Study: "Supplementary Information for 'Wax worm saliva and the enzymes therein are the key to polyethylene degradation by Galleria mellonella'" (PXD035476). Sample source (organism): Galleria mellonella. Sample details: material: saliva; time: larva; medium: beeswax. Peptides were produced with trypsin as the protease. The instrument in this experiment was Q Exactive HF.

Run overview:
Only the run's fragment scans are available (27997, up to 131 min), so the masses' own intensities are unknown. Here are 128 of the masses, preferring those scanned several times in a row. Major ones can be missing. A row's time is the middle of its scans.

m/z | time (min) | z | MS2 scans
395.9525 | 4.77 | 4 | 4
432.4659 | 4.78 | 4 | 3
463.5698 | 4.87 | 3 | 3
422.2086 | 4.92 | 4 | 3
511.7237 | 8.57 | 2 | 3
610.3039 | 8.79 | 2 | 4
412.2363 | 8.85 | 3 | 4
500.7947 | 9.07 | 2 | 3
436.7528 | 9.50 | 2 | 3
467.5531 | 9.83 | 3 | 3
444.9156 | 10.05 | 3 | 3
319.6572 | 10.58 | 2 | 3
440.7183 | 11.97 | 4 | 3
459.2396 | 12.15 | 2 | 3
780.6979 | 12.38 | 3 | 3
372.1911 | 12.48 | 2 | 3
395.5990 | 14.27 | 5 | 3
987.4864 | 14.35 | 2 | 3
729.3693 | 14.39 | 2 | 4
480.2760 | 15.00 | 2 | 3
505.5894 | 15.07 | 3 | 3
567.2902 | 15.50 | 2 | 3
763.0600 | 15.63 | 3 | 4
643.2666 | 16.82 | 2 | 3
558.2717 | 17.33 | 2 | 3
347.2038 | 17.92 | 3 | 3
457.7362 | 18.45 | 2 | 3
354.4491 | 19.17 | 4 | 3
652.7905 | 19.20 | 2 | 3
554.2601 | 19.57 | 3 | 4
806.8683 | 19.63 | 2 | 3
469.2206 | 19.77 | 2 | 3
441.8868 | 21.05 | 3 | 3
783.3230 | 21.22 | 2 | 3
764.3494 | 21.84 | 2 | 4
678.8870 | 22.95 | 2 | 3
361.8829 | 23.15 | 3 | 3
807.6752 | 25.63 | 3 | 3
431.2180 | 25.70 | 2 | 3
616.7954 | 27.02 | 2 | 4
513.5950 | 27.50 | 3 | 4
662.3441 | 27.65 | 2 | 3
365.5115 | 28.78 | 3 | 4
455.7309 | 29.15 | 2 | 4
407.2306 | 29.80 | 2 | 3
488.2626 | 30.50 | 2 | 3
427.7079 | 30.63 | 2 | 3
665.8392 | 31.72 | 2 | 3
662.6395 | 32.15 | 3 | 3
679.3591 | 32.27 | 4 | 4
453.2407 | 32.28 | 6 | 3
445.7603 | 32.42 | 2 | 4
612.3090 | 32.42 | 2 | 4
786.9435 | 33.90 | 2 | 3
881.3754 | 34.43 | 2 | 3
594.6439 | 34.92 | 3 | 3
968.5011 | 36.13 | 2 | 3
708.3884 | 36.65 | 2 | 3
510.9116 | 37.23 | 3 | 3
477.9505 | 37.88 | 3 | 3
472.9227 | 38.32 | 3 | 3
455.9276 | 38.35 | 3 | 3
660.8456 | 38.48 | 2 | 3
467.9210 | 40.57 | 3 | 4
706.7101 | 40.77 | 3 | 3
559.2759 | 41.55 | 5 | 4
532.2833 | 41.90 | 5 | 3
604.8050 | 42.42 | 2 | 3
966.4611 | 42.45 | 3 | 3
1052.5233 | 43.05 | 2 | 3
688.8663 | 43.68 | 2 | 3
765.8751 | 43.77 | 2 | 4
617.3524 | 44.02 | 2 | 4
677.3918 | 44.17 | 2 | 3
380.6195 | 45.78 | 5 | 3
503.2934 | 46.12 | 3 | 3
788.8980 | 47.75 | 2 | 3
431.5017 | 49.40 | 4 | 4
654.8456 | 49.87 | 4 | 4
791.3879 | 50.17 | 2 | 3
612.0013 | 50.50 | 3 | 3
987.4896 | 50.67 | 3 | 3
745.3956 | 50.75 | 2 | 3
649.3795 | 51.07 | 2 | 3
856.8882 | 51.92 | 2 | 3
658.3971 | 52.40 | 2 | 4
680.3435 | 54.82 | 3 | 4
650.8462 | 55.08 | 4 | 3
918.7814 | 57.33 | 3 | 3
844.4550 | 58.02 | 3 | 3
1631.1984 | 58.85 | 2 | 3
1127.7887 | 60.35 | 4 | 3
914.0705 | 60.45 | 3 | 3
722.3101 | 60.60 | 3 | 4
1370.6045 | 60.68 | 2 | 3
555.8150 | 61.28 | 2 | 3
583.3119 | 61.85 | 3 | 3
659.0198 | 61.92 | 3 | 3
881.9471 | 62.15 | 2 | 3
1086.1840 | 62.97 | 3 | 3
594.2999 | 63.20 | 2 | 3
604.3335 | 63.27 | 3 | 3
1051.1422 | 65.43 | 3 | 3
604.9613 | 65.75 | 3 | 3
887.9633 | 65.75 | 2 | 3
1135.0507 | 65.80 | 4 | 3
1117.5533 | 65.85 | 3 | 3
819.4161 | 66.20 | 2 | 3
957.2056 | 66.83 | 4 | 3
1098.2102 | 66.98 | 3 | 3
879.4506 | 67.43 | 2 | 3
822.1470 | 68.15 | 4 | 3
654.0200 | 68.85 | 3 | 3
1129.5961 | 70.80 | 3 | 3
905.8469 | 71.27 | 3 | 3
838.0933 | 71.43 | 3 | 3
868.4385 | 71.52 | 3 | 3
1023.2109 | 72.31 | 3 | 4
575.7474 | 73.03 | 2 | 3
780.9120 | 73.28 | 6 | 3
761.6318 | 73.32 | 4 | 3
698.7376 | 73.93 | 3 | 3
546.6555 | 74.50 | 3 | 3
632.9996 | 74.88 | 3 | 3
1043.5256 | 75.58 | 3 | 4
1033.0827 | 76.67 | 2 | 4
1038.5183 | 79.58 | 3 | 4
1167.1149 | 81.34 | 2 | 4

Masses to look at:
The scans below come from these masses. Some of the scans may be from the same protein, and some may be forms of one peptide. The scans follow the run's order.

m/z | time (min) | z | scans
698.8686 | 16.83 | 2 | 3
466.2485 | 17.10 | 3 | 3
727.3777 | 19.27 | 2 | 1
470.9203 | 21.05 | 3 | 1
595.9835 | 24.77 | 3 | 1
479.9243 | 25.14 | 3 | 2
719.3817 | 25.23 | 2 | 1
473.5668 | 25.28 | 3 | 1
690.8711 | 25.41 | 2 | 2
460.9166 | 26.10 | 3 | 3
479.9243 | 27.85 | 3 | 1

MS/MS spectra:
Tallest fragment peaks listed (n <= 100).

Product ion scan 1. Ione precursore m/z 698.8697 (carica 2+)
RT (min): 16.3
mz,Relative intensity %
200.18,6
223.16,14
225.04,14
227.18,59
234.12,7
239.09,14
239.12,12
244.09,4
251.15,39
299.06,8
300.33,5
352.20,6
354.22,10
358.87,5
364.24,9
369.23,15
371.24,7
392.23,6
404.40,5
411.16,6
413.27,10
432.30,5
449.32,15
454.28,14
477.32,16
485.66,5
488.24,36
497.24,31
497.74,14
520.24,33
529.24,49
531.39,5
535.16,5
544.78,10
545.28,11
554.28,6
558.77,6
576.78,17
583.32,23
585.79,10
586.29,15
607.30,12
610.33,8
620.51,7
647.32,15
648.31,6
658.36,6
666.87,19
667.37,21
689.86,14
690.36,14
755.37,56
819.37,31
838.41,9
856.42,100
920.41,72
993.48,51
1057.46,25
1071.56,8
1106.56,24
Peptide candidates:
- ILLHTGDEM[Oxidation]PVR (0.99)
From: Basic juvenile hormone-suppressible protein 1 (LOC113509921, A0A6J1WF64)
Assigned peaks:
| m/z | ion |
|---|---|
| 371.24 | y(3) |
| 647.32 | y(5) |
| 819.37 | y(7) |
| 920.41 | y(8) |
| 1057.46 | y(9) |
| 529.24 | y(9)^2 |
| 585.79 | y(10)^2 |
| 227.18 | b(2) |
| 477.32 | b(4) |
| 354.22 | y(3)-NH3 |
| 454.28 | y(4)-CH4SO |
| 583.32 | y(5)-CH4SO |
| 755.37 | y(7)-CH4SO |
| 856.42 | y(8)-CH4SO |
| 993.48 | y(9)-CH4SO |
| 497.24 | y(9)-CH4SO^2 |
| 520.24 | y(9)-H2O^2 |
| 1106.56 | y(10)-CH4SO |
| 576.78 | y(10)-H2O^2 |
| 449.32 | a(4) |
| 666.87 | p-CH4SO^2 |
| 689.86 | p-H2O^2 |
| 690.36 | p-NH3^2 |
| 352.20 | int LHT |
| 364.24 | int LLH |
| 411.16 | int HTGD |
| 667.37 | p-CH4SO^2 13C |

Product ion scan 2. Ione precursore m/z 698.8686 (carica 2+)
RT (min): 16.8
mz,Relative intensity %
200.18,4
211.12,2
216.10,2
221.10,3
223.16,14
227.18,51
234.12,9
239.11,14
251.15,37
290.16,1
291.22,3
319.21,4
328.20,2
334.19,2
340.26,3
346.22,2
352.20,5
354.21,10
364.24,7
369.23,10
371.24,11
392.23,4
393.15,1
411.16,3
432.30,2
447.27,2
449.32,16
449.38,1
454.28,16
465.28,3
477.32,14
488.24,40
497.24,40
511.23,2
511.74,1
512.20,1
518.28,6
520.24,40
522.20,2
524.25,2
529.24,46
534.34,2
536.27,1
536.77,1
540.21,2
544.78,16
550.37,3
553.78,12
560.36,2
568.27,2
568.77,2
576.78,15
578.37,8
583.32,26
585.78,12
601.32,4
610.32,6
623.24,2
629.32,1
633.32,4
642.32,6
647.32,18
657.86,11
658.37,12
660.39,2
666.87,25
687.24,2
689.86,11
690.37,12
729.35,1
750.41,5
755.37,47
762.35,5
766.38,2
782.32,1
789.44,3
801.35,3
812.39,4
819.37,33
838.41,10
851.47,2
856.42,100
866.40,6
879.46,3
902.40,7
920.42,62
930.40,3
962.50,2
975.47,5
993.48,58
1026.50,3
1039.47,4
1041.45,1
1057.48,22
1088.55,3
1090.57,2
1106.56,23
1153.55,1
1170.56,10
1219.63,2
Same precursor as scan 1. The peaks in common include that scan's b(4), y(3), y(5), y(7), y(8), y(9), y(9)^2 and y(10)^2.
Peptide candidates:
- ILLHTGDEM[Oxidation]PVR (0.99)
From: Basic juvenile hormone-suppressible protein 1 (LOC113509921, A0A6J1WF64)
Assigned peaks:
| m/z | ion |
|---|---|
| 371.24 | y(3) |
| 518.28 | y(4) |
| 647.32 | y(5) |
| 762.35 | y(6) |
| 819.37 | y(7) |
| 920.42 | y(8) |
| 1057.48 | y(9) |
| 529.24 | y(9)^2 |
| 1170.56 | y(10) |
| 585.78 | y(10)^2 |
| 642.32 | y(11)^2 |
| 227.18 | b(2) |
| 340.26 | b(3) |
| 477.32 | b(4) |
| 578.37 | b(5) |
| 750.41 | b(7) |
| 879.46 | b(8) |
| 1026.50 | b(9) |
| 354.21 | y(3)-NH3 |
| 454.28 | y(4)-CH4SO |
| 583.32 | y(5)-CH4SO |
| 755.37 | y(7)-CH4SO |
| 801.35 | y(7)-H2O |
| 856.42 | y(8)-CH4SO |
| 902.40 | y(8)-H2O |
| 993.48 | y(9)-CH4SO |
| 1039.47 | y(9)-H2O |
| 497.24 | y(9)-CH4SO^2 |
| 520.24 | y(9)-H2O^2 |
| 1106.56 | y(10)-CH4SO |
| 553.78 | y(10)-CH4SO^2 |
| 576.78 | y(10)-H2O^2 |
| 610.32 | y(11)-CH4SO^2 |
| 633.32 | y(11)-H2O^2 |
| 560.36 | b(5)-H2O |
| 962.50 | b(9)-CH4SO |
| 449.32 | a(4) |
| 550.37 | a(5) |
| 851.47 | a(8) |
| 666.87 | p-CH4SO^2 |
| 689.86 | p-H2O^2 |
| 334.19 | int LHT-H2O |
| 352.20 | int LHT |
| 364.24 | int LLH |
| 411.16 | int HTGD |
| 465.28 | int LLHT |
| 690.37 | p-H2O^2 13C |

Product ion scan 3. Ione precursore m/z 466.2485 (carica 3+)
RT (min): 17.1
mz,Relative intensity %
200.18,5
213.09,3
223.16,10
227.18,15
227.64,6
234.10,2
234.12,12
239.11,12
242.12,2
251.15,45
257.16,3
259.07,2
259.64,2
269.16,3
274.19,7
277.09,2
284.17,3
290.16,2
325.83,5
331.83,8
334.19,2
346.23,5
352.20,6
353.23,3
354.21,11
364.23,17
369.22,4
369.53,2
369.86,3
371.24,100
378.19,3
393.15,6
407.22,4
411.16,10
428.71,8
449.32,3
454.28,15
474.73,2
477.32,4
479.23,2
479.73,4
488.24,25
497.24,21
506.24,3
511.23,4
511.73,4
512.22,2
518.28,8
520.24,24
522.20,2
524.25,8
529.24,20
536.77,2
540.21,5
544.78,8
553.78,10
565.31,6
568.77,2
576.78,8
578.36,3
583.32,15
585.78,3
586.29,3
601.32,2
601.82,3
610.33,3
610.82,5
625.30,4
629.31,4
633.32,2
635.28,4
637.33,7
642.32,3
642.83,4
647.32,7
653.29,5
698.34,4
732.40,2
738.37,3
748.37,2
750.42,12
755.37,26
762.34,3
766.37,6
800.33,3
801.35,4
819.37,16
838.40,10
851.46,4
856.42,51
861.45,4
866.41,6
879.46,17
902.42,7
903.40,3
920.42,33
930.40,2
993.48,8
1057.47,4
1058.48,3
The same neutral mass as scan 2, in a different charge state and at about the same time. Recurring here: that scan's y(5), y(6), y(7), y(8), y(9), y(9)^2, y(10)^2 and y(11)^2.
Peptide candidates:
- ILLHTGDEM[Oxidation]PVR (0.99)
From: Basic juvenile hormone-suppressible protein 1 (LOC113509921, A0A6J1WF64)
Assigned peaks:
| m/z | ion |
|---|---|
| 274.19 | y(2) |
| 371.24 | y(3) |
| 518.28 | y(4) |
| 259.64 | y(4)^2 |
| 647.32 | y(5) |
| 762.34 | y(6) |
| 819.37 | y(7) |
| 920.42 | y(8) |
| 1057.47 | y(9) |
| 529.24 | y(9)^2 |
| 585.78 | y(10)^2 |
| 642.32 | y(11)^2 |
| 227.18 | b(2) |
| 477.32 | b(4) |
| 578.36 | b(5) |
| 750.42 | b(7) |
| 879.46 | b(8) |
| 257.16 | y(2)-NH3 |
| 353.23 | y(3)-H2O |
| 354.21 | y(3)-NH3 |
| 454.28 | y(4)-CH4SO |
| 227.64 | y(4)-CH4SO^2 |
| 583.32 | y(5)-CH4SO |
| 629.31 | y(5)-H2O |
| 755.37 | y(7)-CH4SO |
| 801.35 | y(7)-H2O |
| 856.42 | y(8)-CH4SO |
| 902.42 | y(8)-H2O |
| 903.40 | y(8)-NH3 |
| 993.48 | y(9)-CH4SO |
| 497.24 | y(9)-CH4SO^2 |
| 520.24 | y(9)-H2O^2 |
| 553.78 | y(10)-CH4SO^2 |
| 576.78 | y(10)-H2O^2 |
| 610.33 | y(11)-CH4SO^2 |
| 633.32 | y(11)-H2O^2 |
| 732.40 | b(7)-H2O |
| 861.45 | b(8)-H2O |
| 449.32 | a(4) |
| 851.46 | a(8) |
| 334.19 | int LHT-H2O |
| 352.20 | int LHT |
| 364.23 | int LLH |
| 411.16 | int HTGD |
| 586.29 | y(10)^2 13C |
| 642.83 | y(11)^2 13C |

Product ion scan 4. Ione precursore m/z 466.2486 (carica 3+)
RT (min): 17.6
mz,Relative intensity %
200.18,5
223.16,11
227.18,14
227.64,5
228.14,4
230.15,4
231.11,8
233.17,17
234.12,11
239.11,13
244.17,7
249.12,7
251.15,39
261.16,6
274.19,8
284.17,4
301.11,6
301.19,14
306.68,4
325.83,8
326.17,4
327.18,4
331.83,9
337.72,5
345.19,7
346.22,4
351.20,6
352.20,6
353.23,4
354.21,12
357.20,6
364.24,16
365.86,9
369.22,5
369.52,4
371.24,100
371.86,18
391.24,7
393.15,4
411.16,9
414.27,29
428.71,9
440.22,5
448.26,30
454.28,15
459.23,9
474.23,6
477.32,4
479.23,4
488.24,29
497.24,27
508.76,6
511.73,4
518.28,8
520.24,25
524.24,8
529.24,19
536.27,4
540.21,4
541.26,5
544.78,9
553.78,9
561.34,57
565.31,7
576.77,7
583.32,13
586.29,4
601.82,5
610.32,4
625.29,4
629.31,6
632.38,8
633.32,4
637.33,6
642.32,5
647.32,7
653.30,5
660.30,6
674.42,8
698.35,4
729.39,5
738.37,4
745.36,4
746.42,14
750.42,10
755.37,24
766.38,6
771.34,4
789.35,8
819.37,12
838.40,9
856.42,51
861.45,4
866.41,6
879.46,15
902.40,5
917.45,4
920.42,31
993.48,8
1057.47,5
Same precursor as scan 3. The peaks in common include that scan's y(3), y(4), y(5), y(7), y(8), y(9), y(9)^2 and y(11)^2.
Peptide candidates:
- ILLHTGDEM[Oxidation]PVR (0.99)
From: Basic juvenile hormone-suppressible protein 1 (LOC113509921, A0A6J1WF64)
Assigned peaks:
| m/z | ion |
|---|---|
| 274.19 | y(2) |
| 371.24 | y(3) |
| 518.28 | y(4) |
| 647.32 | y(5) |
| 819.37 | y(7) |
| 920.42 | y(8) |
| 1057.47 | y(9) |
| 529.24 | y(9)^2 |
| 642.32 | y(11)^2 |
| 227.18 | b(2) |
| 477.32 | b(4) |
| 750.42 | b(7) |
| 879.46 | b(8) |
| 353.23 | y(3)-H2O |
| 354.21 | y(3)-NH3 |
| 454.28 | y(4)-CH4SO |
| 583.32 | y(5)-CH4SO |
| 629.31 | y(5)-H2O |
| 698.35 | y(6)-CH4SO |
| 755.37 | y(7)-CH4SO |
| 856.42 | y(8)-CH4SO |
| 902.40 | y(8)-H2O |
| 993.48 | y(9)-CH4SO |
| 497.24 | y(9)-CH4SO^2 |
| 520.24 | y(9)-H2O^2 |
| 576.77 | y(10)-H2O^2 |
| 610.32 | y(11)-CH4SO^2 |
| 633.32 | y(11)-H2O^2 |
| 861.45 | b(8)-H2O |
| 352.20 | int LHT |
| 364.24 | int LLH |
| 411.16 | int HTGD |

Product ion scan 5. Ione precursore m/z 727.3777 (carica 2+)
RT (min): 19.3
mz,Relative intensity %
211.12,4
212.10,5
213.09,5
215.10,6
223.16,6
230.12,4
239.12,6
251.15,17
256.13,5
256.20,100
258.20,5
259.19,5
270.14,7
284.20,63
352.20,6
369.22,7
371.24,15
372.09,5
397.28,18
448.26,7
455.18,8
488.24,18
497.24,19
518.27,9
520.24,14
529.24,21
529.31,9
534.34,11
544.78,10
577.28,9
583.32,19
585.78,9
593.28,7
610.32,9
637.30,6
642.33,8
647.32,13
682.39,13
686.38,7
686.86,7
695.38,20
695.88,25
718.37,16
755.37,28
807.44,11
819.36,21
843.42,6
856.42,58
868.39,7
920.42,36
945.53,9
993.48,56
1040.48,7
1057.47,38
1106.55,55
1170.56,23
Relative to scan 1, the neutral mass is about 57.02 Da heavier. Recurring here: scan 1's y(3), y(5), y(7), y(8), y(9), y(9)^2 and y(10)^2. Shifted by that mass: scan 1's b(2) to 284.20, b(4) to 534.34.
Peptide candidates:
- [Carbamidomethyl]-ILLHTGDEM[Oxidation]PVR (0.85)
From: Basic juvenile hormone-suppressible protein 1 (LOC113509921, A0A6J1WF64)
Assigned peaks:
| m/z | ion |
|---|---|
| 371.24 | y(3) |
| 518.27 | y(4) |
| 647.32 | y(5) |
| 819.36 | y(7) |
| 920.42 | y(8) |
| 1057.47 | y(9) |
| 529.24 | y(9)^2 |
| 1170.56 | y(10) |
| 585.78 | y(10)^2 |
| 642.33 | y(11)^2 |
| 284.20 | b(2) |
| 397.28 | b(3) |
| 534.34 | b(4) |
| 807.44 | b(7) |
| 583.32 | y(5)-CH4SO |
| 755.37 | y(7)-CH4SO |
| 856.42 | y(8)-CH4SO |
| 993.48 | y(9)-CH4SO |
| 497.24 | y(9)-CH4SO^2 |
| 520.24 | y(9)-H2O^2 |
| 1106.55 | y(10)-CH4SO |
| 577.28 | y(10)-NH3^2 |
| 256.20 | a(2) |
| 695.38 | p-CH4SO^2 |
| 718.37 | p-H2O^2 |
| 223.16 | int LH-CO |
| 239.12 | int HT |
| 251.15 | int LH |
| 352.20 | int LHT |
| 695.88 | p-CH4SO^2 13C |

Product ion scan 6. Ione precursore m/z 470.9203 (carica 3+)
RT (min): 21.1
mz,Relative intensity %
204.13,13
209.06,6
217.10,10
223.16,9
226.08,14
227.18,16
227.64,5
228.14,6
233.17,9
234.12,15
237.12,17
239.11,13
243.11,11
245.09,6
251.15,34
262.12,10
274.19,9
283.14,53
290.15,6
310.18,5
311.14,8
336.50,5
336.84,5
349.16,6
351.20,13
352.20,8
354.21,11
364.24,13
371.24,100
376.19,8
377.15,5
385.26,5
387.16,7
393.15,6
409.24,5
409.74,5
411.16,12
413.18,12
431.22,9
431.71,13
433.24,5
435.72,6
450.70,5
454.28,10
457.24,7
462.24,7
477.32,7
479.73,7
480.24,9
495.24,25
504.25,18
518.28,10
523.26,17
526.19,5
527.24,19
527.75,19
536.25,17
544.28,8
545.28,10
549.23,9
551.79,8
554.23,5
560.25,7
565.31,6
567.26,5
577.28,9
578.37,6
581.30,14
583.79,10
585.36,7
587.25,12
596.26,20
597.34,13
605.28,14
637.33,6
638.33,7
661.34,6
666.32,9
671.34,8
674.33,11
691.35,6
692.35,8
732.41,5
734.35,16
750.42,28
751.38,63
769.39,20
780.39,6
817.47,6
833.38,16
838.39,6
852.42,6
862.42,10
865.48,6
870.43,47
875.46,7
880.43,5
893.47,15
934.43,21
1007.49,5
Compared with scan 1, this peptide measures about 14.01 Da heavier. Shared peaks include scan 1's b(2), b(4) and y(3). Moved by the same mass, divided by the ion's charge: that scan's y(5) to 661.34, y(7) to 833.38, y(8) to 934.43, y(9)^2 to 536.25.
Peptide candidates:
- ILLHTGDE[Methyl]M[Oxidation]PVR (0.90)
From: Basic juvenile hormone-suppressible protein 1 (LOC113509921, A0A6J1WF64)
Assigned peaks:
| m/z | ion |
|---|---|
| 274.19 | y(2) |
| 371.24 | y(3) |
| 518.28 | y(4) |
| 661.34 | y(5) |
| 833.38 | y(7) |
| 934.43 | y(8) |
| 536.25 | y(9)^2 |
| 227.18 | b(2) |
| 477.32 | b(4) |
| 578.37 | b(5) |
| 750.42 | b(7) |
| 893.47 | b(8) |
| 354.21 | y(3)-NH3 |
| 454.28 | y(4)-CH4SO |
| 597.34 | y(5)-CH4SO |
| 769.39 | y(7)-CH4SO |
| 870.43 | y(8)-CH4SO |
| 1007.49 | y(9)-CH4SO |
| 504.25 | y(9)-CH4SO^2 |
| 527.24 | y(9)-H2O^2 |
| 583.79 | y(10)-H2O^2 |
| 732.41 | b(7)-H2O |
| 875.46 | b(8)-H2O |
| 865.48 | a(8) |
| 352.20 | int LHT |
| 364.24 | int LLH |
| 411.16 | int HTGD |
| 527.75 | y(9)-H2O^2 13C |

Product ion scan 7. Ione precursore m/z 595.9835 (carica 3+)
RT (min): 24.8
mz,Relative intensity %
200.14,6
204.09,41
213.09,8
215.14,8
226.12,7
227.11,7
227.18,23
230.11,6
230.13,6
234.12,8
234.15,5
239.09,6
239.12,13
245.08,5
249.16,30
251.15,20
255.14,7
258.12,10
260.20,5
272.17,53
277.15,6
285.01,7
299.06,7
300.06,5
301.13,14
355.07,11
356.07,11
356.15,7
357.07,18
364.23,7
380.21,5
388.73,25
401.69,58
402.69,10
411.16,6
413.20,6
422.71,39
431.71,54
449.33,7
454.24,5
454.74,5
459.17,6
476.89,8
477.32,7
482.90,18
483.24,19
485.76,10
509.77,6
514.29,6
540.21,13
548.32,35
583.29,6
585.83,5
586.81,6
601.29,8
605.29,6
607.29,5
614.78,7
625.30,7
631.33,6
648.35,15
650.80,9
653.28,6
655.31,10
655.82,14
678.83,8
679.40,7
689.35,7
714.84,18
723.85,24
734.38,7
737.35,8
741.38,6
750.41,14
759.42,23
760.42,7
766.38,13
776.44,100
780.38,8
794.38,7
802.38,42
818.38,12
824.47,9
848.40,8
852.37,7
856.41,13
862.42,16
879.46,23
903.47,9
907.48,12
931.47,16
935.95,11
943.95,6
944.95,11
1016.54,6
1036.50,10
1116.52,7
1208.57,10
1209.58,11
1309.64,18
Against scan 1, this peptide measures about 389.20 Da heavier. Shared peaks include scan 1's b(2) and b(4). Shifted by that mass, divided by the ion's charge: that scan's y(5) to 1036.50 (y(8) here), y(7) to 1208.57 (y(10) here), y(8) to 1309.64 (y(11) here), y(9)^2 to 723.85 (y(12)^2 here), y(10)^2 to 780.38 (y(13)^2 here).
Peptide candidates:
- ILLHTGDEMPVRYNK (0.99)
From: Basic juvenile hormone-suppressible protein 1 (LOC113509921, A0A6J1WF64)
Assigned peaks:
| m/z | ion |
|---|---|
| 679.40 | y(5) |
| 776.44 | y(6) |
| 388.73 | y(6)^2 |
| 907.48 | y(7) |
| 454.24 | y(7)^2 |
| 1036.50 | y(8) |
| 1208.57 | y(10) |
| 1309.64 | y(11) |
| 655.31 | y(11)^2 |
| 723.85 | y(12)^2 |
| 482.90 | y(12)^3 |
| 780.38 | y(13)^2 |
| 227.18 | b(2) |
| 477.32 | b(4) |
| 750.41 | b(7) |
| 879.46 | b(8) |
| 759.42 | y(6)-NH3 |
| 380.21 | y(6)-NH3^2 |
| 509.77 | y(8)-H2O^2 |
| 714.84 | y(12)-H2O^2 |
| 449.33 | a(4) |
| 364.23 | int LLH |
| 411.16 | int HTGD |
| 454.74 | y(7)^2 13C |
| 483.24 | y(12)^3 13C |
| 655.82 | y(11)^2 13C |
| 1209.58 | y(10) 13C |

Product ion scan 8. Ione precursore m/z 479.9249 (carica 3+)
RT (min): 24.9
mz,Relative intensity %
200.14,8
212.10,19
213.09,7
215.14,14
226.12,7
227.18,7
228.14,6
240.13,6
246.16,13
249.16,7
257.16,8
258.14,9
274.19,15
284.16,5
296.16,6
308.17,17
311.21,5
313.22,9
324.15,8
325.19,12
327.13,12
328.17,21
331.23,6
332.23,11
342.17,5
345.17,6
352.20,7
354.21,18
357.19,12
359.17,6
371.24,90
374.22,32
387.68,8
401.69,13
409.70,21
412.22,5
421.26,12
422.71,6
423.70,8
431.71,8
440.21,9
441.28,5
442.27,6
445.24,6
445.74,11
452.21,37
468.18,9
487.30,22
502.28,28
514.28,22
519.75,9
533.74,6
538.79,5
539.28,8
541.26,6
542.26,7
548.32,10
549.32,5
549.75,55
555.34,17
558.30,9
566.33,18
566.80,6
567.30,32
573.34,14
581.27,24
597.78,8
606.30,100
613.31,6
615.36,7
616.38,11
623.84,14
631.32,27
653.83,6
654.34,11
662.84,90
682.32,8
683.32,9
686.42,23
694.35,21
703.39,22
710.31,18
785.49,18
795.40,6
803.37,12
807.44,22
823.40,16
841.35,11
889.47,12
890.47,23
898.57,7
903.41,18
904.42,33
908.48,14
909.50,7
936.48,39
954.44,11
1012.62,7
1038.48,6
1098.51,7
Relative to scan 5, the neutral mass is about 15.99 Da lighter. The peaks in common include scan 5's b(7) and y(3). Shifted by that mass: scan 5's y(4) to 502.28, y(5) to 631.32, y(7) to 803.37, y(8) to 904.42.
Peptide candidates:
- ILLH[Carbamidomethyl]TGDEMPVR (0.85)
From: Basic juvenile hormone-suppressible protein 1 (LOC113509921, A0A6J1WF64)
Assigned peaks:
| m/z | ion |
|---|---|
| 274.19 | y(2) |
| 371.24 | y(3) |
| 502.28 | y(4) |
| 631.32 | y(5) |
| 803.37 | y(7) |
| 904.42 | y(8) |
| 1098.51 | y(9) |
| 549.75 | y(9)^2 |
| 606.30 | y(10)^2 |
| 662.84 | y(11)^2 |
| 227.18 | b(2) |
| 807.44 | b(7) |
| 936.48 | b(8) |
| 257.16 | y(2)-NH3 |
| 354.21 | y(3)-NH3 |
| 613.31 | y(5)-H2O |
| 597.78 | y(10)-NH3^2 |
| 653.83 | y(11)-H2O^2 |
| 908.48 | a(8) |
| 328.17 | int MPV |
| 421.26 | int LLH[Carbamidomethyl] |
| 468.18 | int H[Carbamidomethyl]TGD |

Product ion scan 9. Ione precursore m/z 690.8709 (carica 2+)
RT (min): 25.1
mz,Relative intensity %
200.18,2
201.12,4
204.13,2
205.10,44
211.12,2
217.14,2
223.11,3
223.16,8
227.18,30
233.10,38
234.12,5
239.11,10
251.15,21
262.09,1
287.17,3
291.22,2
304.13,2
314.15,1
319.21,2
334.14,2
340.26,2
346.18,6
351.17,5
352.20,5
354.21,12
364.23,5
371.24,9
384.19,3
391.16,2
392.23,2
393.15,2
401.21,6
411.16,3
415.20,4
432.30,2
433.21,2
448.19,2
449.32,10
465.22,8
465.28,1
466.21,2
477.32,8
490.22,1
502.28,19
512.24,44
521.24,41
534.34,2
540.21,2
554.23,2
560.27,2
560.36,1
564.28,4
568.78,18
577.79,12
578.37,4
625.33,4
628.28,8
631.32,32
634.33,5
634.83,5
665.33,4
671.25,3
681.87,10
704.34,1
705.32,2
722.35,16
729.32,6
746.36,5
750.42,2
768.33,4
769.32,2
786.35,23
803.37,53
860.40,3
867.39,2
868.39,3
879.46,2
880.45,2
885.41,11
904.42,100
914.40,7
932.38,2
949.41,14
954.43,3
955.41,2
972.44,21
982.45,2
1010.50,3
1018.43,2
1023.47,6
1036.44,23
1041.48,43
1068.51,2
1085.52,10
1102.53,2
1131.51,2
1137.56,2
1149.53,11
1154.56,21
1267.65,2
Relative to scan 8, this peptide measures about 57.03 Da lighter. Recurring here: that scan's b(2), y(3), y(4), y(5), y(7) and y(8). Moved by the same mass, divided by the ion's charge: that scan's b(7) to 750.42, b(8) to 879.46, y(9) to 1041.48, y(9)^2 to 521.24, y(10)^2 to 577.79.
Peptide candidates:
- ILLHTGDEMPVR (0.99)
From: Basic juvenile hormone-suppressible protein 1 (LOC113509921, A0A6J1WF64)
Assigned peaks:
| m/z | ion |
|---|---|
| 371.24 | y(3) |
| 502.28 | y(4) |
| 631.32 | y(5) |
| 746.36 | y(6) |
| 803.37 | y(7) |
| 904.42 | y(8) |
| 1041.48 | y(9) |
| 521.24 | y(9)^2 |
| 1154.56 | y(10) |
| 577.79 | y(10)^2 |
| 1267.65 | y(11) |
| 634.33 | y(11)^2 |
| 227.18 | b(2) |
| 340.26 | b(3) |
| 477.32 | b(4) |
| 578.37 | b(5) |
| 750.42 | b(7) |
| 879.46 | b(8) |
| 1010.50 | b(9) |
| 354.21 | y(3)-NH3 |
| 729.32 | y(6)-NH3 |
| 786.35 | y(7)-NH3 |
| 1023.47 | y(9)-H2O |
| 512.24 | y(9)-H2O^2 |
| 568.78 | y(10)-H2O^2 |
| 625.33 | y(11)-H2O^2 |
| 560.36 | b(5)-H2O |
| 449.32 | a(4) |
| 681.87 | p-H2O^2 |
| 211.12 | int HT-CO |
| 223.16 | int LH-CO |
| 239.11 | int HT |
| 251.15 | int LH |
| 352.20 | int LHT |
| 364.23 | int LLH |
| 411.16 | int HTGD |
| 465.28 | int LLHT |
| 634.83 | y(11)^2 13C |
Probable second peptide in the scan: TMLSYGTYNM[Oxidation]GK, charge 2, m/z 691.31; its peaks: y(2) 204.13, b(2) 233.10, b(3) 346.18, y(3) 351.17, b(4) 433.21, y(5) 628.28, y(8) 949.41, y(9) 1036.44, y(10) 1149.53

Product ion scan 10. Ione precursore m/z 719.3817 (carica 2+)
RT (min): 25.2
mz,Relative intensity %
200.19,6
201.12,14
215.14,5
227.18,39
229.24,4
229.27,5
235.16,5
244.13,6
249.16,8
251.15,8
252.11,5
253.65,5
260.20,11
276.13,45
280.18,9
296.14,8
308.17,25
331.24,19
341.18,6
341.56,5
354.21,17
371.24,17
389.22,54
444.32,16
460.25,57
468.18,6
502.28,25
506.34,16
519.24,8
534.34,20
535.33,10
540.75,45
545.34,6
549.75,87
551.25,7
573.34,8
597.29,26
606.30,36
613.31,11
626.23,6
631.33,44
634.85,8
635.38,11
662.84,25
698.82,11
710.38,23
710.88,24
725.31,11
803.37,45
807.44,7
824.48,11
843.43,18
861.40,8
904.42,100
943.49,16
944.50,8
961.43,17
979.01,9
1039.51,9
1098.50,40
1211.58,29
Same neutral mass as scan 8, at another charge and at about the same time. The peaks in common include that scan's y(4), y(5), y(7), y(8), y(9), y(9)^2, y(10)^2 and y(11)^2.
Peptide candidates:
- ILLH[Carbamidomethyl]TGDEMPVR (0.75)
From: Basic juvenile hormone-suppressible protein 1 (LOC113509921, A0A6J1WF64), if the peptide is right
Assigned peaks:
| m/z | ion |
|---|---|
| 371.24 | y(3) |
| 502.28 | y(4) |
| 631.33 | y(5) |
| 803.37 | y(7) |
| 904.42 | y(8) |
| 1098.50 | y(9) |
| 549.75 | y(9)^2 |
| 1211.58 | y(10) |
| 606.30 | y(10)^2 |
| 662.84 | y(11)^2 |
| 227.18 | b(2) |
| 534.34 | b(4) |
| 807.44 | b(7) |
| 354.21 | y(3)-NH3 |
| 613.31 | y(5)-H2O |
| 540.75 | y(9)-H2O^2 |
| 597.29 | y(10)-H2O^2 |
| 506.34 | a(4) |
| 710.38 | p-H2O^2 |
| 280.18 | int LH[Carbamidomethyl]-CO |
| 296.14 | int H[Carbamidomethyl]T |
| 308.17 | int LH[Carbamidomethyl] |
| 468.18 | int H[Carbamidomethyl]TGD |
| 710.88 | p-H2O^2 13C |

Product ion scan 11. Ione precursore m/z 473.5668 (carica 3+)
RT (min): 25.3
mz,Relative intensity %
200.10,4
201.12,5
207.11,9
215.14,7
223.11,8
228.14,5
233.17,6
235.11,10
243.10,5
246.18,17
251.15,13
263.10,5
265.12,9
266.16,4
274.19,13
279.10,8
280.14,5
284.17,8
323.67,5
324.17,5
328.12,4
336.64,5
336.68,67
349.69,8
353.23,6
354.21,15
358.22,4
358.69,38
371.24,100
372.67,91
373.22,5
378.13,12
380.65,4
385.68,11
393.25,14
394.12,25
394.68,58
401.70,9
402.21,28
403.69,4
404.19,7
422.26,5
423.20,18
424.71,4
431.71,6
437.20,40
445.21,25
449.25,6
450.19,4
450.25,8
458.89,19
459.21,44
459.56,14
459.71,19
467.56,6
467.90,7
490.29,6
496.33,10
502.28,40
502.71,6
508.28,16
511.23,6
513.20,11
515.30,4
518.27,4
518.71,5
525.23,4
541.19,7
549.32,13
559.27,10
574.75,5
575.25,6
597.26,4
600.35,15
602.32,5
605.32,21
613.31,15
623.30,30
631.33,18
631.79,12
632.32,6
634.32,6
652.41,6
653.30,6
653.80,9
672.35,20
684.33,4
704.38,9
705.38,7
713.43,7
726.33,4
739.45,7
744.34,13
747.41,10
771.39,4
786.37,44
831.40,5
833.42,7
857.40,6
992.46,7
Peptide candidates:
- ILLHTGDEMPVR with a calcium ion in place of two protons (+37.947 Da) (unlocalised) (0.40)
From: Basic juvenile hormone-suppressible protein 1 (LOC113509921, A0A6J1WF64), if the peptide is right
Assigned peaks:
| m/z | ion |
|---|---|
| 274.19 | y(2) |
| 371.24 | y(3) |
| 502.28 | y(4) |
| 631.33 | y(5) |
| 653.30 | y(11)^2 |
| 394.68 | b(7)^2 |
| 459.21 | b(8)^2 |
| 353.23 | y(3)-H2O |
| 354.21 | y(3)-NH3 |
| 613.31 | y(5)-H2O |
| 385.68 | b(7)-H2O^2 |
| 467.56 | p-H2O^3 |
| 467.90 | p-H2O^3 13C |
| 653.80 | y(11)^2 13C |

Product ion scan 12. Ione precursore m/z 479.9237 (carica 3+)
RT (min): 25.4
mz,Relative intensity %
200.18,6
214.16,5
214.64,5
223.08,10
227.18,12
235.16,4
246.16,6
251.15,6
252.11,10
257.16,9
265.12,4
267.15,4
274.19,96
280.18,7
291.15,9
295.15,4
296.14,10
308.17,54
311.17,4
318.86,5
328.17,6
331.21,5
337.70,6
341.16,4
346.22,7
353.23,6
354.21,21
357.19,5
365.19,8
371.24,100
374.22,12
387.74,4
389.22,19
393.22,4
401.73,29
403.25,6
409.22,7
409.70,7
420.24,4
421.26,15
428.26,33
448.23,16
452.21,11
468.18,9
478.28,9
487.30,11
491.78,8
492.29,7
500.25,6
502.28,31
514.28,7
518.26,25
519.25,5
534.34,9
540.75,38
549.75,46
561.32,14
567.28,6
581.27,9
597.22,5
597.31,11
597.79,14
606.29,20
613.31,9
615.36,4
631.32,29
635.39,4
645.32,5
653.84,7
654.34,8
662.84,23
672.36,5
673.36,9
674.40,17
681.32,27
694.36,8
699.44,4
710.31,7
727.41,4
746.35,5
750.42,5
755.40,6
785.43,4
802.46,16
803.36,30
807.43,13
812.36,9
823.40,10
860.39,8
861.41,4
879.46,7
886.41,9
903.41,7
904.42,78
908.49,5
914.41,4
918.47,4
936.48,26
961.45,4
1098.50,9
Same precursor as scan 8. Shared peaks include that scan's y(3), y(4), y(5), y(8), y(9), y(9)^2, y(10)^2 and y(11)^2.
Peptide candidates:
- ILLH[Carbamidomethyl]TGDEMPVR (0.75)
From: Basic juvenile hormone-suppressible protein 1 (LOC113509921, A0A6J1WF64), if the peptide is right
Assigned peaks:
| m/z | ion |
|---|---|
| 274.19 | y(2) |
| 371.24 | y(3) |
| 502.28 | y(4) |
| 631.32 | y(5) |
| 746.35 | y(6) |
| 904.42 | y(8) |
| 1098.50 | y(9) |
| 549.75 | y(9)^2 |
| 606.29 | y(10)^2 |
| 662.84 | y(11)^2 |
| 227.18 | b(2) |
| 534.34 | b(4) |
| 635.39 | b(5) |
| 807.43 | b(7) |
| 936.48 | b(8) |
| 257.16 | y(2)-NH3 |
| 353.23 | y(3)-H2O |
| 354.21 | y(3)-NH3 |
| 613.31 | y(5)-H2O |
| 886.41 | y(8)-H2O |
| 540.75 | y(9)-H2O^2 |
| 653.84 | y(11)-H2O^2 |
| 674.40 | b(6)-H2O |
| 337.70 | b(6)-H2O^2 |
| 918.47 | b(8)-H2O |
| 908.49 | a(8) |
| 280.18 | int LH[Carbamidomethyl]-CO |
| 296.14 | int H[Carbamidomethyl]T |
| 308.17 | int LH[Carbamidomethyl] |
| 328.17 | int MPV |
| 409.22 | int LH[Carbamidomethyl]T |
| 421.26 | int LLH[Carbamidomethyl] |
| 468.18 | int H[Carbamidomethyl]TGD |
| 654.34 | y(11)-H2O^2 13C |

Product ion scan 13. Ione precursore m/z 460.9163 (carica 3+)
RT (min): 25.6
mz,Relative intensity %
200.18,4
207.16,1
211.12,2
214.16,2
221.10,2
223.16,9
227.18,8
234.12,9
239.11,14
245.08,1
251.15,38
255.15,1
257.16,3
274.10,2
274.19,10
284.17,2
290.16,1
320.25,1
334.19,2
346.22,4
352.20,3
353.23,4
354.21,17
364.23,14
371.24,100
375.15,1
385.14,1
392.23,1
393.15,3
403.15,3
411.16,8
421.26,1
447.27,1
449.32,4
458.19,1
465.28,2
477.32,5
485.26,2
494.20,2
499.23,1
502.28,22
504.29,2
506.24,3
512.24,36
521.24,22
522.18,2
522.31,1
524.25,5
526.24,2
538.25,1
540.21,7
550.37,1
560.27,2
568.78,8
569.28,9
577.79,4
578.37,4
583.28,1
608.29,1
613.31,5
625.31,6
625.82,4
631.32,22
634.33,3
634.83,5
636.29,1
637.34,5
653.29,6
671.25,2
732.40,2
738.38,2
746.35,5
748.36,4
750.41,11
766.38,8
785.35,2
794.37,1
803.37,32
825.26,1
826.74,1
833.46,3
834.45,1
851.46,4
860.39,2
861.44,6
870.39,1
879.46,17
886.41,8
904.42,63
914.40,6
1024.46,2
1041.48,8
The same neutral mass as scan 9, at another charge and at about the same time. Recurring here: that scan's y(5), y(6), y(7), y(8), y(9), y(9)^2, y(10)^2 and y(11)^2.
Peptide candidates:
- ILLHTGDEMPVR (0.99)
From: Basic juvenile hormone-suppressible protein 1 (LOC113509921, A0A6J1WF64)
Assigned peaks:
| m/z | ion |
|---|---|
| 274.19 | y(2) |
| 371.24 | y(3) |
| 502.28 | y(4) |
| 631.32 | y(5) |
| 746.35 | y(6) |
| 803.37 | y(7) |
| 904.42 | y(8) |
| 1041.48 | y(9) |
| 521.24 | y(9)^2 |
| 577.79 | y(10)^2 |
| 634.33 | y(11)^2 |
| 227.18 | b(2) |
| 477.32 | b(4) |
| 578.37 | b(5) |
| 750.41 | b(7) |
| 879.46 | b(8) |
| 257.16 | y(2)-NH3 |
| 354.21 | y(3)-NH3 |
| 485.26 | y(4)-NH3 |
| 613.31 | y(5)-H2O |
| 886.41 | y(8)-H2O |
| 1024.46 | y(9)-NH3 |
| 512.24 | y(9)-H2O^2 |
| 568.78 | y(10)-H2O^2 |
| 732.40 | b(7)-H2O |
| 861.44 | b(8)-H2O |
| 449.32 | a(4) |
| 550.37 | a(5) |
| 851.46 | a(8) |
| 211.12 | int HT-CO |
| 221.10 | int HT-H2O |
| 223.16 | int LH-CO |
| 239.11 | int HT |
| 245.08 | int DE |
| 251.15 | int LH |
| 274.10 | int TGD |
| 334.19 | int LHT-H2O |
| 352.20 | int LHT |
| 364.23 | int LLH |
| 403.15 | int TGDE |
| 411.16 | int HTGD |
| 465.28 | int LLHT |
| 569.28 | y(10)-H2O^2 13C |
| 634.83 | y(11)^2 13C |

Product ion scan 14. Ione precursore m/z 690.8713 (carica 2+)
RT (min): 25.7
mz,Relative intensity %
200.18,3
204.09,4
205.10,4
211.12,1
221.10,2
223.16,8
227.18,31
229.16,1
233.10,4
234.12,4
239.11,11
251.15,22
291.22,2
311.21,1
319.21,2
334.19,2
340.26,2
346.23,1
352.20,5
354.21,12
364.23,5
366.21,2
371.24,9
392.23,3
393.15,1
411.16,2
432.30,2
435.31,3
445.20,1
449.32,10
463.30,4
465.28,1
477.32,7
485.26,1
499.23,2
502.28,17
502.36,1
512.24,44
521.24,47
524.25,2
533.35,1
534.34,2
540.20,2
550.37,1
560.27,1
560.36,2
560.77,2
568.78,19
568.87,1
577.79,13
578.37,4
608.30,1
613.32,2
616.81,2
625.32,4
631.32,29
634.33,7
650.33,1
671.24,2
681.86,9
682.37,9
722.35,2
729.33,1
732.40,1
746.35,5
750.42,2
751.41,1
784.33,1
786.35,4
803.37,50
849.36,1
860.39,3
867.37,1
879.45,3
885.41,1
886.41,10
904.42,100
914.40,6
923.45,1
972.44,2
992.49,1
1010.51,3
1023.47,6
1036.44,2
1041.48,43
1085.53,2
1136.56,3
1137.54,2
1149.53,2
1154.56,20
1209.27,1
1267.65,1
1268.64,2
Same precursor as scan 9. The peaks in common include scan 9's y(7), y(8), y(9), y(9)^2, y(10), y(10)^2, y(11) and y(11)^2.
Peptide candidates:
- ILLHTGDEMPVR (0.99)
From: Basic juvenile hormone-suppressible protein 1 (LOC113509921, A0A6J1WF64)
Assigned peaks:
| m/z | ion |
|---|---|
| 371.24 | y(3) |
| 502.28 | y(4) |
| 631.32 | y(5) |
| 746.35 | y(6) |
| 803.37 | y(7) |
| 904.42 | y(8) |
| 1041.48 | y(9) |
| 521.24 | y(9)^2 |
| 1154.56 | y(10) |
| 577.79 | y(10)^2 |
| 1267.65 | y(11) |
| 634.33 | y(11)^2 |
| 227.18 | b(2) |
| 340.26 | b(3) |
| 477.32 | b(4) |
| 578.37 | b(5) |
| 750.42 | b(7) |
| 354.21 | y(3)-NH3 |
| 485.26 | y(4)-NH3 |
| 613.32 | y(5)-H2O |
| 729.33 | y(6)-NH3 |
| 786.35 | y(7)-NH3 |
| 886.41 | y(8)-H2O |
| 1023.47 | y(9)-H2O |
| 512.24 | y(9)-H2O^2 |
| 1136.56 | y(10)-H2O |
| 1137.54 | y(10)-NH3 |
| 568.78 | y(10)-H2O^2 |
| 625.32 | y(11)-H2O^2 |
| 560.36 | b(5)-H2O |
| 732.40 | b(7)-H2O |
| 992.49 | b(9)-H2O |
| 449.32 | a(4) |
| 550.37 | a(5) |
| 681.86 | p-H2O^2 |
| 211.12 | int HT-CO |
| 221.10 | int HT-H2O |
| 223.16 | int LH-CO |
| 239.11 | int HT |
| 251.15 | int LH |
| 334.19 | int LHT-H2O |
| 352.20 | int LHT |
| 364.23 | int LLH |
| 411.16 | int HTGD |
| 465.28 | int LLHT |
| 682.37 | p-H2O^2 13C |

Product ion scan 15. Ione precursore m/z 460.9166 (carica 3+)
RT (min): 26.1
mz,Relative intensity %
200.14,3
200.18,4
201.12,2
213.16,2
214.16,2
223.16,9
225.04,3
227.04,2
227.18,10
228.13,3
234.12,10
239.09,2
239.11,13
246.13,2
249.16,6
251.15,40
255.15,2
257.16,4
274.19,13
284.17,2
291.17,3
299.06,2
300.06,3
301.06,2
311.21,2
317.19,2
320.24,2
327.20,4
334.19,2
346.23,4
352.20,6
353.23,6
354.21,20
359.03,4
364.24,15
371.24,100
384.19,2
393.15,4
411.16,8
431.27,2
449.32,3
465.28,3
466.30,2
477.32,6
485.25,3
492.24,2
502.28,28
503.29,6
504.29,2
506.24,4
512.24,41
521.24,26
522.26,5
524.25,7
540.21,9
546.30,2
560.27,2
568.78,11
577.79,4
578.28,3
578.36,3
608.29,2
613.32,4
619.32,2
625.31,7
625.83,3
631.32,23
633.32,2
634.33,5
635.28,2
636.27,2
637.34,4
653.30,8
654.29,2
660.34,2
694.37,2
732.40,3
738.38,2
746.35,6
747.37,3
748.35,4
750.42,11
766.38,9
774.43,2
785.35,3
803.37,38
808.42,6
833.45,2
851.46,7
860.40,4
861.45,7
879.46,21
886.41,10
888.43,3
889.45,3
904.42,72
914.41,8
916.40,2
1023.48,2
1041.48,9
Same neutral mass as scan 14, at another charge and at about the same time. The peaks in common include scan 14's y(5), y(6), y(7), y(8), y(9), y(9)^2, y(10)^2 and y(11)^2.
Peptide candidates:
- ILLHTGDEMPVR (0.99)
From: Basic juvenile hormone-suppressible protein 1 (LOC113509921, A0A6J1WF64)
Assigned peaks:
| m/z | ion |
|---|---|
| 274.19 | y(2) |
| 371.24 | y(3) |
| 502.28 | y(4) |
| 631.32 | y(5) |
| 746.35 | y(6) |
| 803.37 | y(7) |
| 904.42 | y(8) |
| 1041.48 | y(9) |
| 521.24 | y(9)^2 |
| 577.79 | y(10)^2 |
| 634.33 | y(11)^2 |
| 227.18 | b(2) |
| 477.32 | b(4) |
| 578.36 | b(5) |
| 750.42 | b(7) |
| 879.46 | b(8) |
| 257.16 | y(2)-NH3 |
| 353.23 | y(3)-H2O |
| 354.21 | y(3)-NH3 |
| 485.25 | y(4)-NH3 |
| 613.32 | y(5)-H2O |
| 886.41 | y(8)-H2O |
| 1023.48 | y(9)-H2O |
| 512.24 | y(9)-H2O^2 |
| 568.78 | y(10)-H2O^2 |
| 732.40 | b(7)-H2O |
| 861.45 | b(8)-H2O |
| 449.32 | a(4) |
| 851.46 | a(8) |
| 223.16 | int LH-CO |
| 239.11 | int HT |
| 251.15 | int LH |
| 334.19 | int LHT-H2O |
| 352.20 | int LHT |
| 364.24 | int LLH |
| 411.16 | int HTGD |
| 465.28 | int LLHT |

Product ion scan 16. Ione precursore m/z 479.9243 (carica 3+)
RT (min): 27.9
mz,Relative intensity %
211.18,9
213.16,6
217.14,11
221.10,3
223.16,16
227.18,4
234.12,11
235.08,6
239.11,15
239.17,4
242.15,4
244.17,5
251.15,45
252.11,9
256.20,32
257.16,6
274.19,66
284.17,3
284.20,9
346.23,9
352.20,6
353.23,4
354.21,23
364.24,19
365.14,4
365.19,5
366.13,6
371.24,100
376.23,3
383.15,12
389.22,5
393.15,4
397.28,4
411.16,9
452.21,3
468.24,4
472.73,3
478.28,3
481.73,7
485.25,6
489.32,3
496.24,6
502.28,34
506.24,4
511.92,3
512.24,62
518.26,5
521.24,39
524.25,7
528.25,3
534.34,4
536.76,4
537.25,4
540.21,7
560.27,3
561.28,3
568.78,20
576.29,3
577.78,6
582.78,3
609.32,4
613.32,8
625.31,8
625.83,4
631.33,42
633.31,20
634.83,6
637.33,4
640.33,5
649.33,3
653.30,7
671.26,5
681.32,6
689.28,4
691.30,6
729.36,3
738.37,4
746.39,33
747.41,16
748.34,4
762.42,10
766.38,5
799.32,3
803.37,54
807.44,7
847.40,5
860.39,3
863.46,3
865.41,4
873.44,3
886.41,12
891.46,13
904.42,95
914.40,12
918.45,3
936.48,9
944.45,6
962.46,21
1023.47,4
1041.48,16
The same precursor as scan 8, but 3 min later. A modification may sit on another residue here, which would move the fragments between the two sites. The peaks in common include that scan's b(7), b(8), y(2), y(3), y(4), y(5), y(7) and y(8).
Peptide candidates:
- [Carbamidomethyl]-ILLHTGDEMPVR (0.70)
From: Basic juvenile hormone-suppressible protein 1 (LOC113509921, A0A6J1WF64), if the peptide is right
Assigned peaks:
| m/z | ion |
|---|---|
| 274.19 | y(2) |
| 371.24 | y(3) |
| 502.28 | y(4) |
| 631.33 | y(5) |
| 803.37 | y(7) |
| 904.42 | y(8) |
| 1041.48 | y(9) |
| 521.24 | y(9)^2 |
| 577.78 | y(10)^2 |
| 284.20 | b(2) |
| 397.28 | b(3) |
| 534.34 | b(4) |
| 807.44 | b(7) |
| 936.48 | b(8) |
| 257.16 | y(2)-NH3 |
| 353.23 | y(3)-H2O |
| 354.21 | y(3)-NH3 |
| 485.25 | y(4)-NH3 |
| 613.32 | y(5)-H2O |
| 886.41 | y(8)-H2O |
| 1023.47 | y(9)-H2O |
| 512.24 | y(9)-H2O^2 |
| 568.78 | y(10)-H2O^2 |
| 256.20 | a(2) |
| 221.10 | int HT-H2O |
| 223.16 | int LH-CO |
| 227.18 | int LL |
| 239.11 | int HT |
| 251.15 | int LH |
| 352.20 | int LHT |
| 364.24 | int LLH |
| 411.16 | int HTGD |

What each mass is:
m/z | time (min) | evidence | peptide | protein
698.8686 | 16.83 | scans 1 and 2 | ILLHTGDEM[Oxidation]PVR | Basic juvenile hormone-suppressible protein 1 (A0A6J1WF64)
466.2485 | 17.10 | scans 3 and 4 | ILLHTGDEM[Oxidation]PVR | Basic juvenile hormone-suppressible protein 1 (A0A6J1WF64)
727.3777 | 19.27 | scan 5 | [Carbamidomethyl]-ILLHTGDEM[Oxidation]PVR | Basic juvenile hormone-suppressible protein 1 (A0A6J1WF64)
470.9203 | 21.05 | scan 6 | ILLHTGDE[Methyl]M[Oxidation]PVR | Basic juvenile hormone-suppressible protein 1 (A0A6J1WF64)
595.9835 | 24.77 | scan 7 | ILLHTGDEMPVRYNK | Basic juvenile hormone-suppressible protein 1 (A0A6J1WF64)
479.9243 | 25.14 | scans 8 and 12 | ILLH[Carbamidomethyl]TGDEMPVR | Basic juvenile hormone-suppressible protein 1 (A0A6J1WF64)
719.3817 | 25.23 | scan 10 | ILLH[Carbamidomethyl]TGDEMPVR (uncertain) | Basic juvenile hormone-suppressible protein 1 (A0A6J1WF64), if the peptide is right
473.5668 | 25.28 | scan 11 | ILLHTGDEMPVR and a calcium ion in place of two protons (+37.947 Da), position not fixed by the fragments (only a guess) | Basic juvenile hormone-suppressible protein 1 (A0A6J1WF64), if the peptide is right
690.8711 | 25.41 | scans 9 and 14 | ILLHTGDEMPVR | Basic juvenile hormone-suppressible protein 1 (A0A6J1WF64)
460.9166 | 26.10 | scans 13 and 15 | ILLHTGDEMPVR | Basic juvenile hormone-suppressible protein 1 (A0A6J1WF64)
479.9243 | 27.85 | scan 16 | [Carbamidomethyl]-ILLHTGDEMPVR (uncertain) | Basic juvenile hormone-suppressible protein 1 (A0A6J1WF64), if the peptide is right

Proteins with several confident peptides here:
- Scans 1, 2, 3, 4, 5, 6, 7, 8, 9, 13, 14 and 15: 2 peptides of Basic juvenile hormone-suppressible protein 1 (LOC113509921, A0A6J1WF64). These scans cover residues 312-326 of its 752 residues. Scans 10, 11, 12 and 16 may belong here too.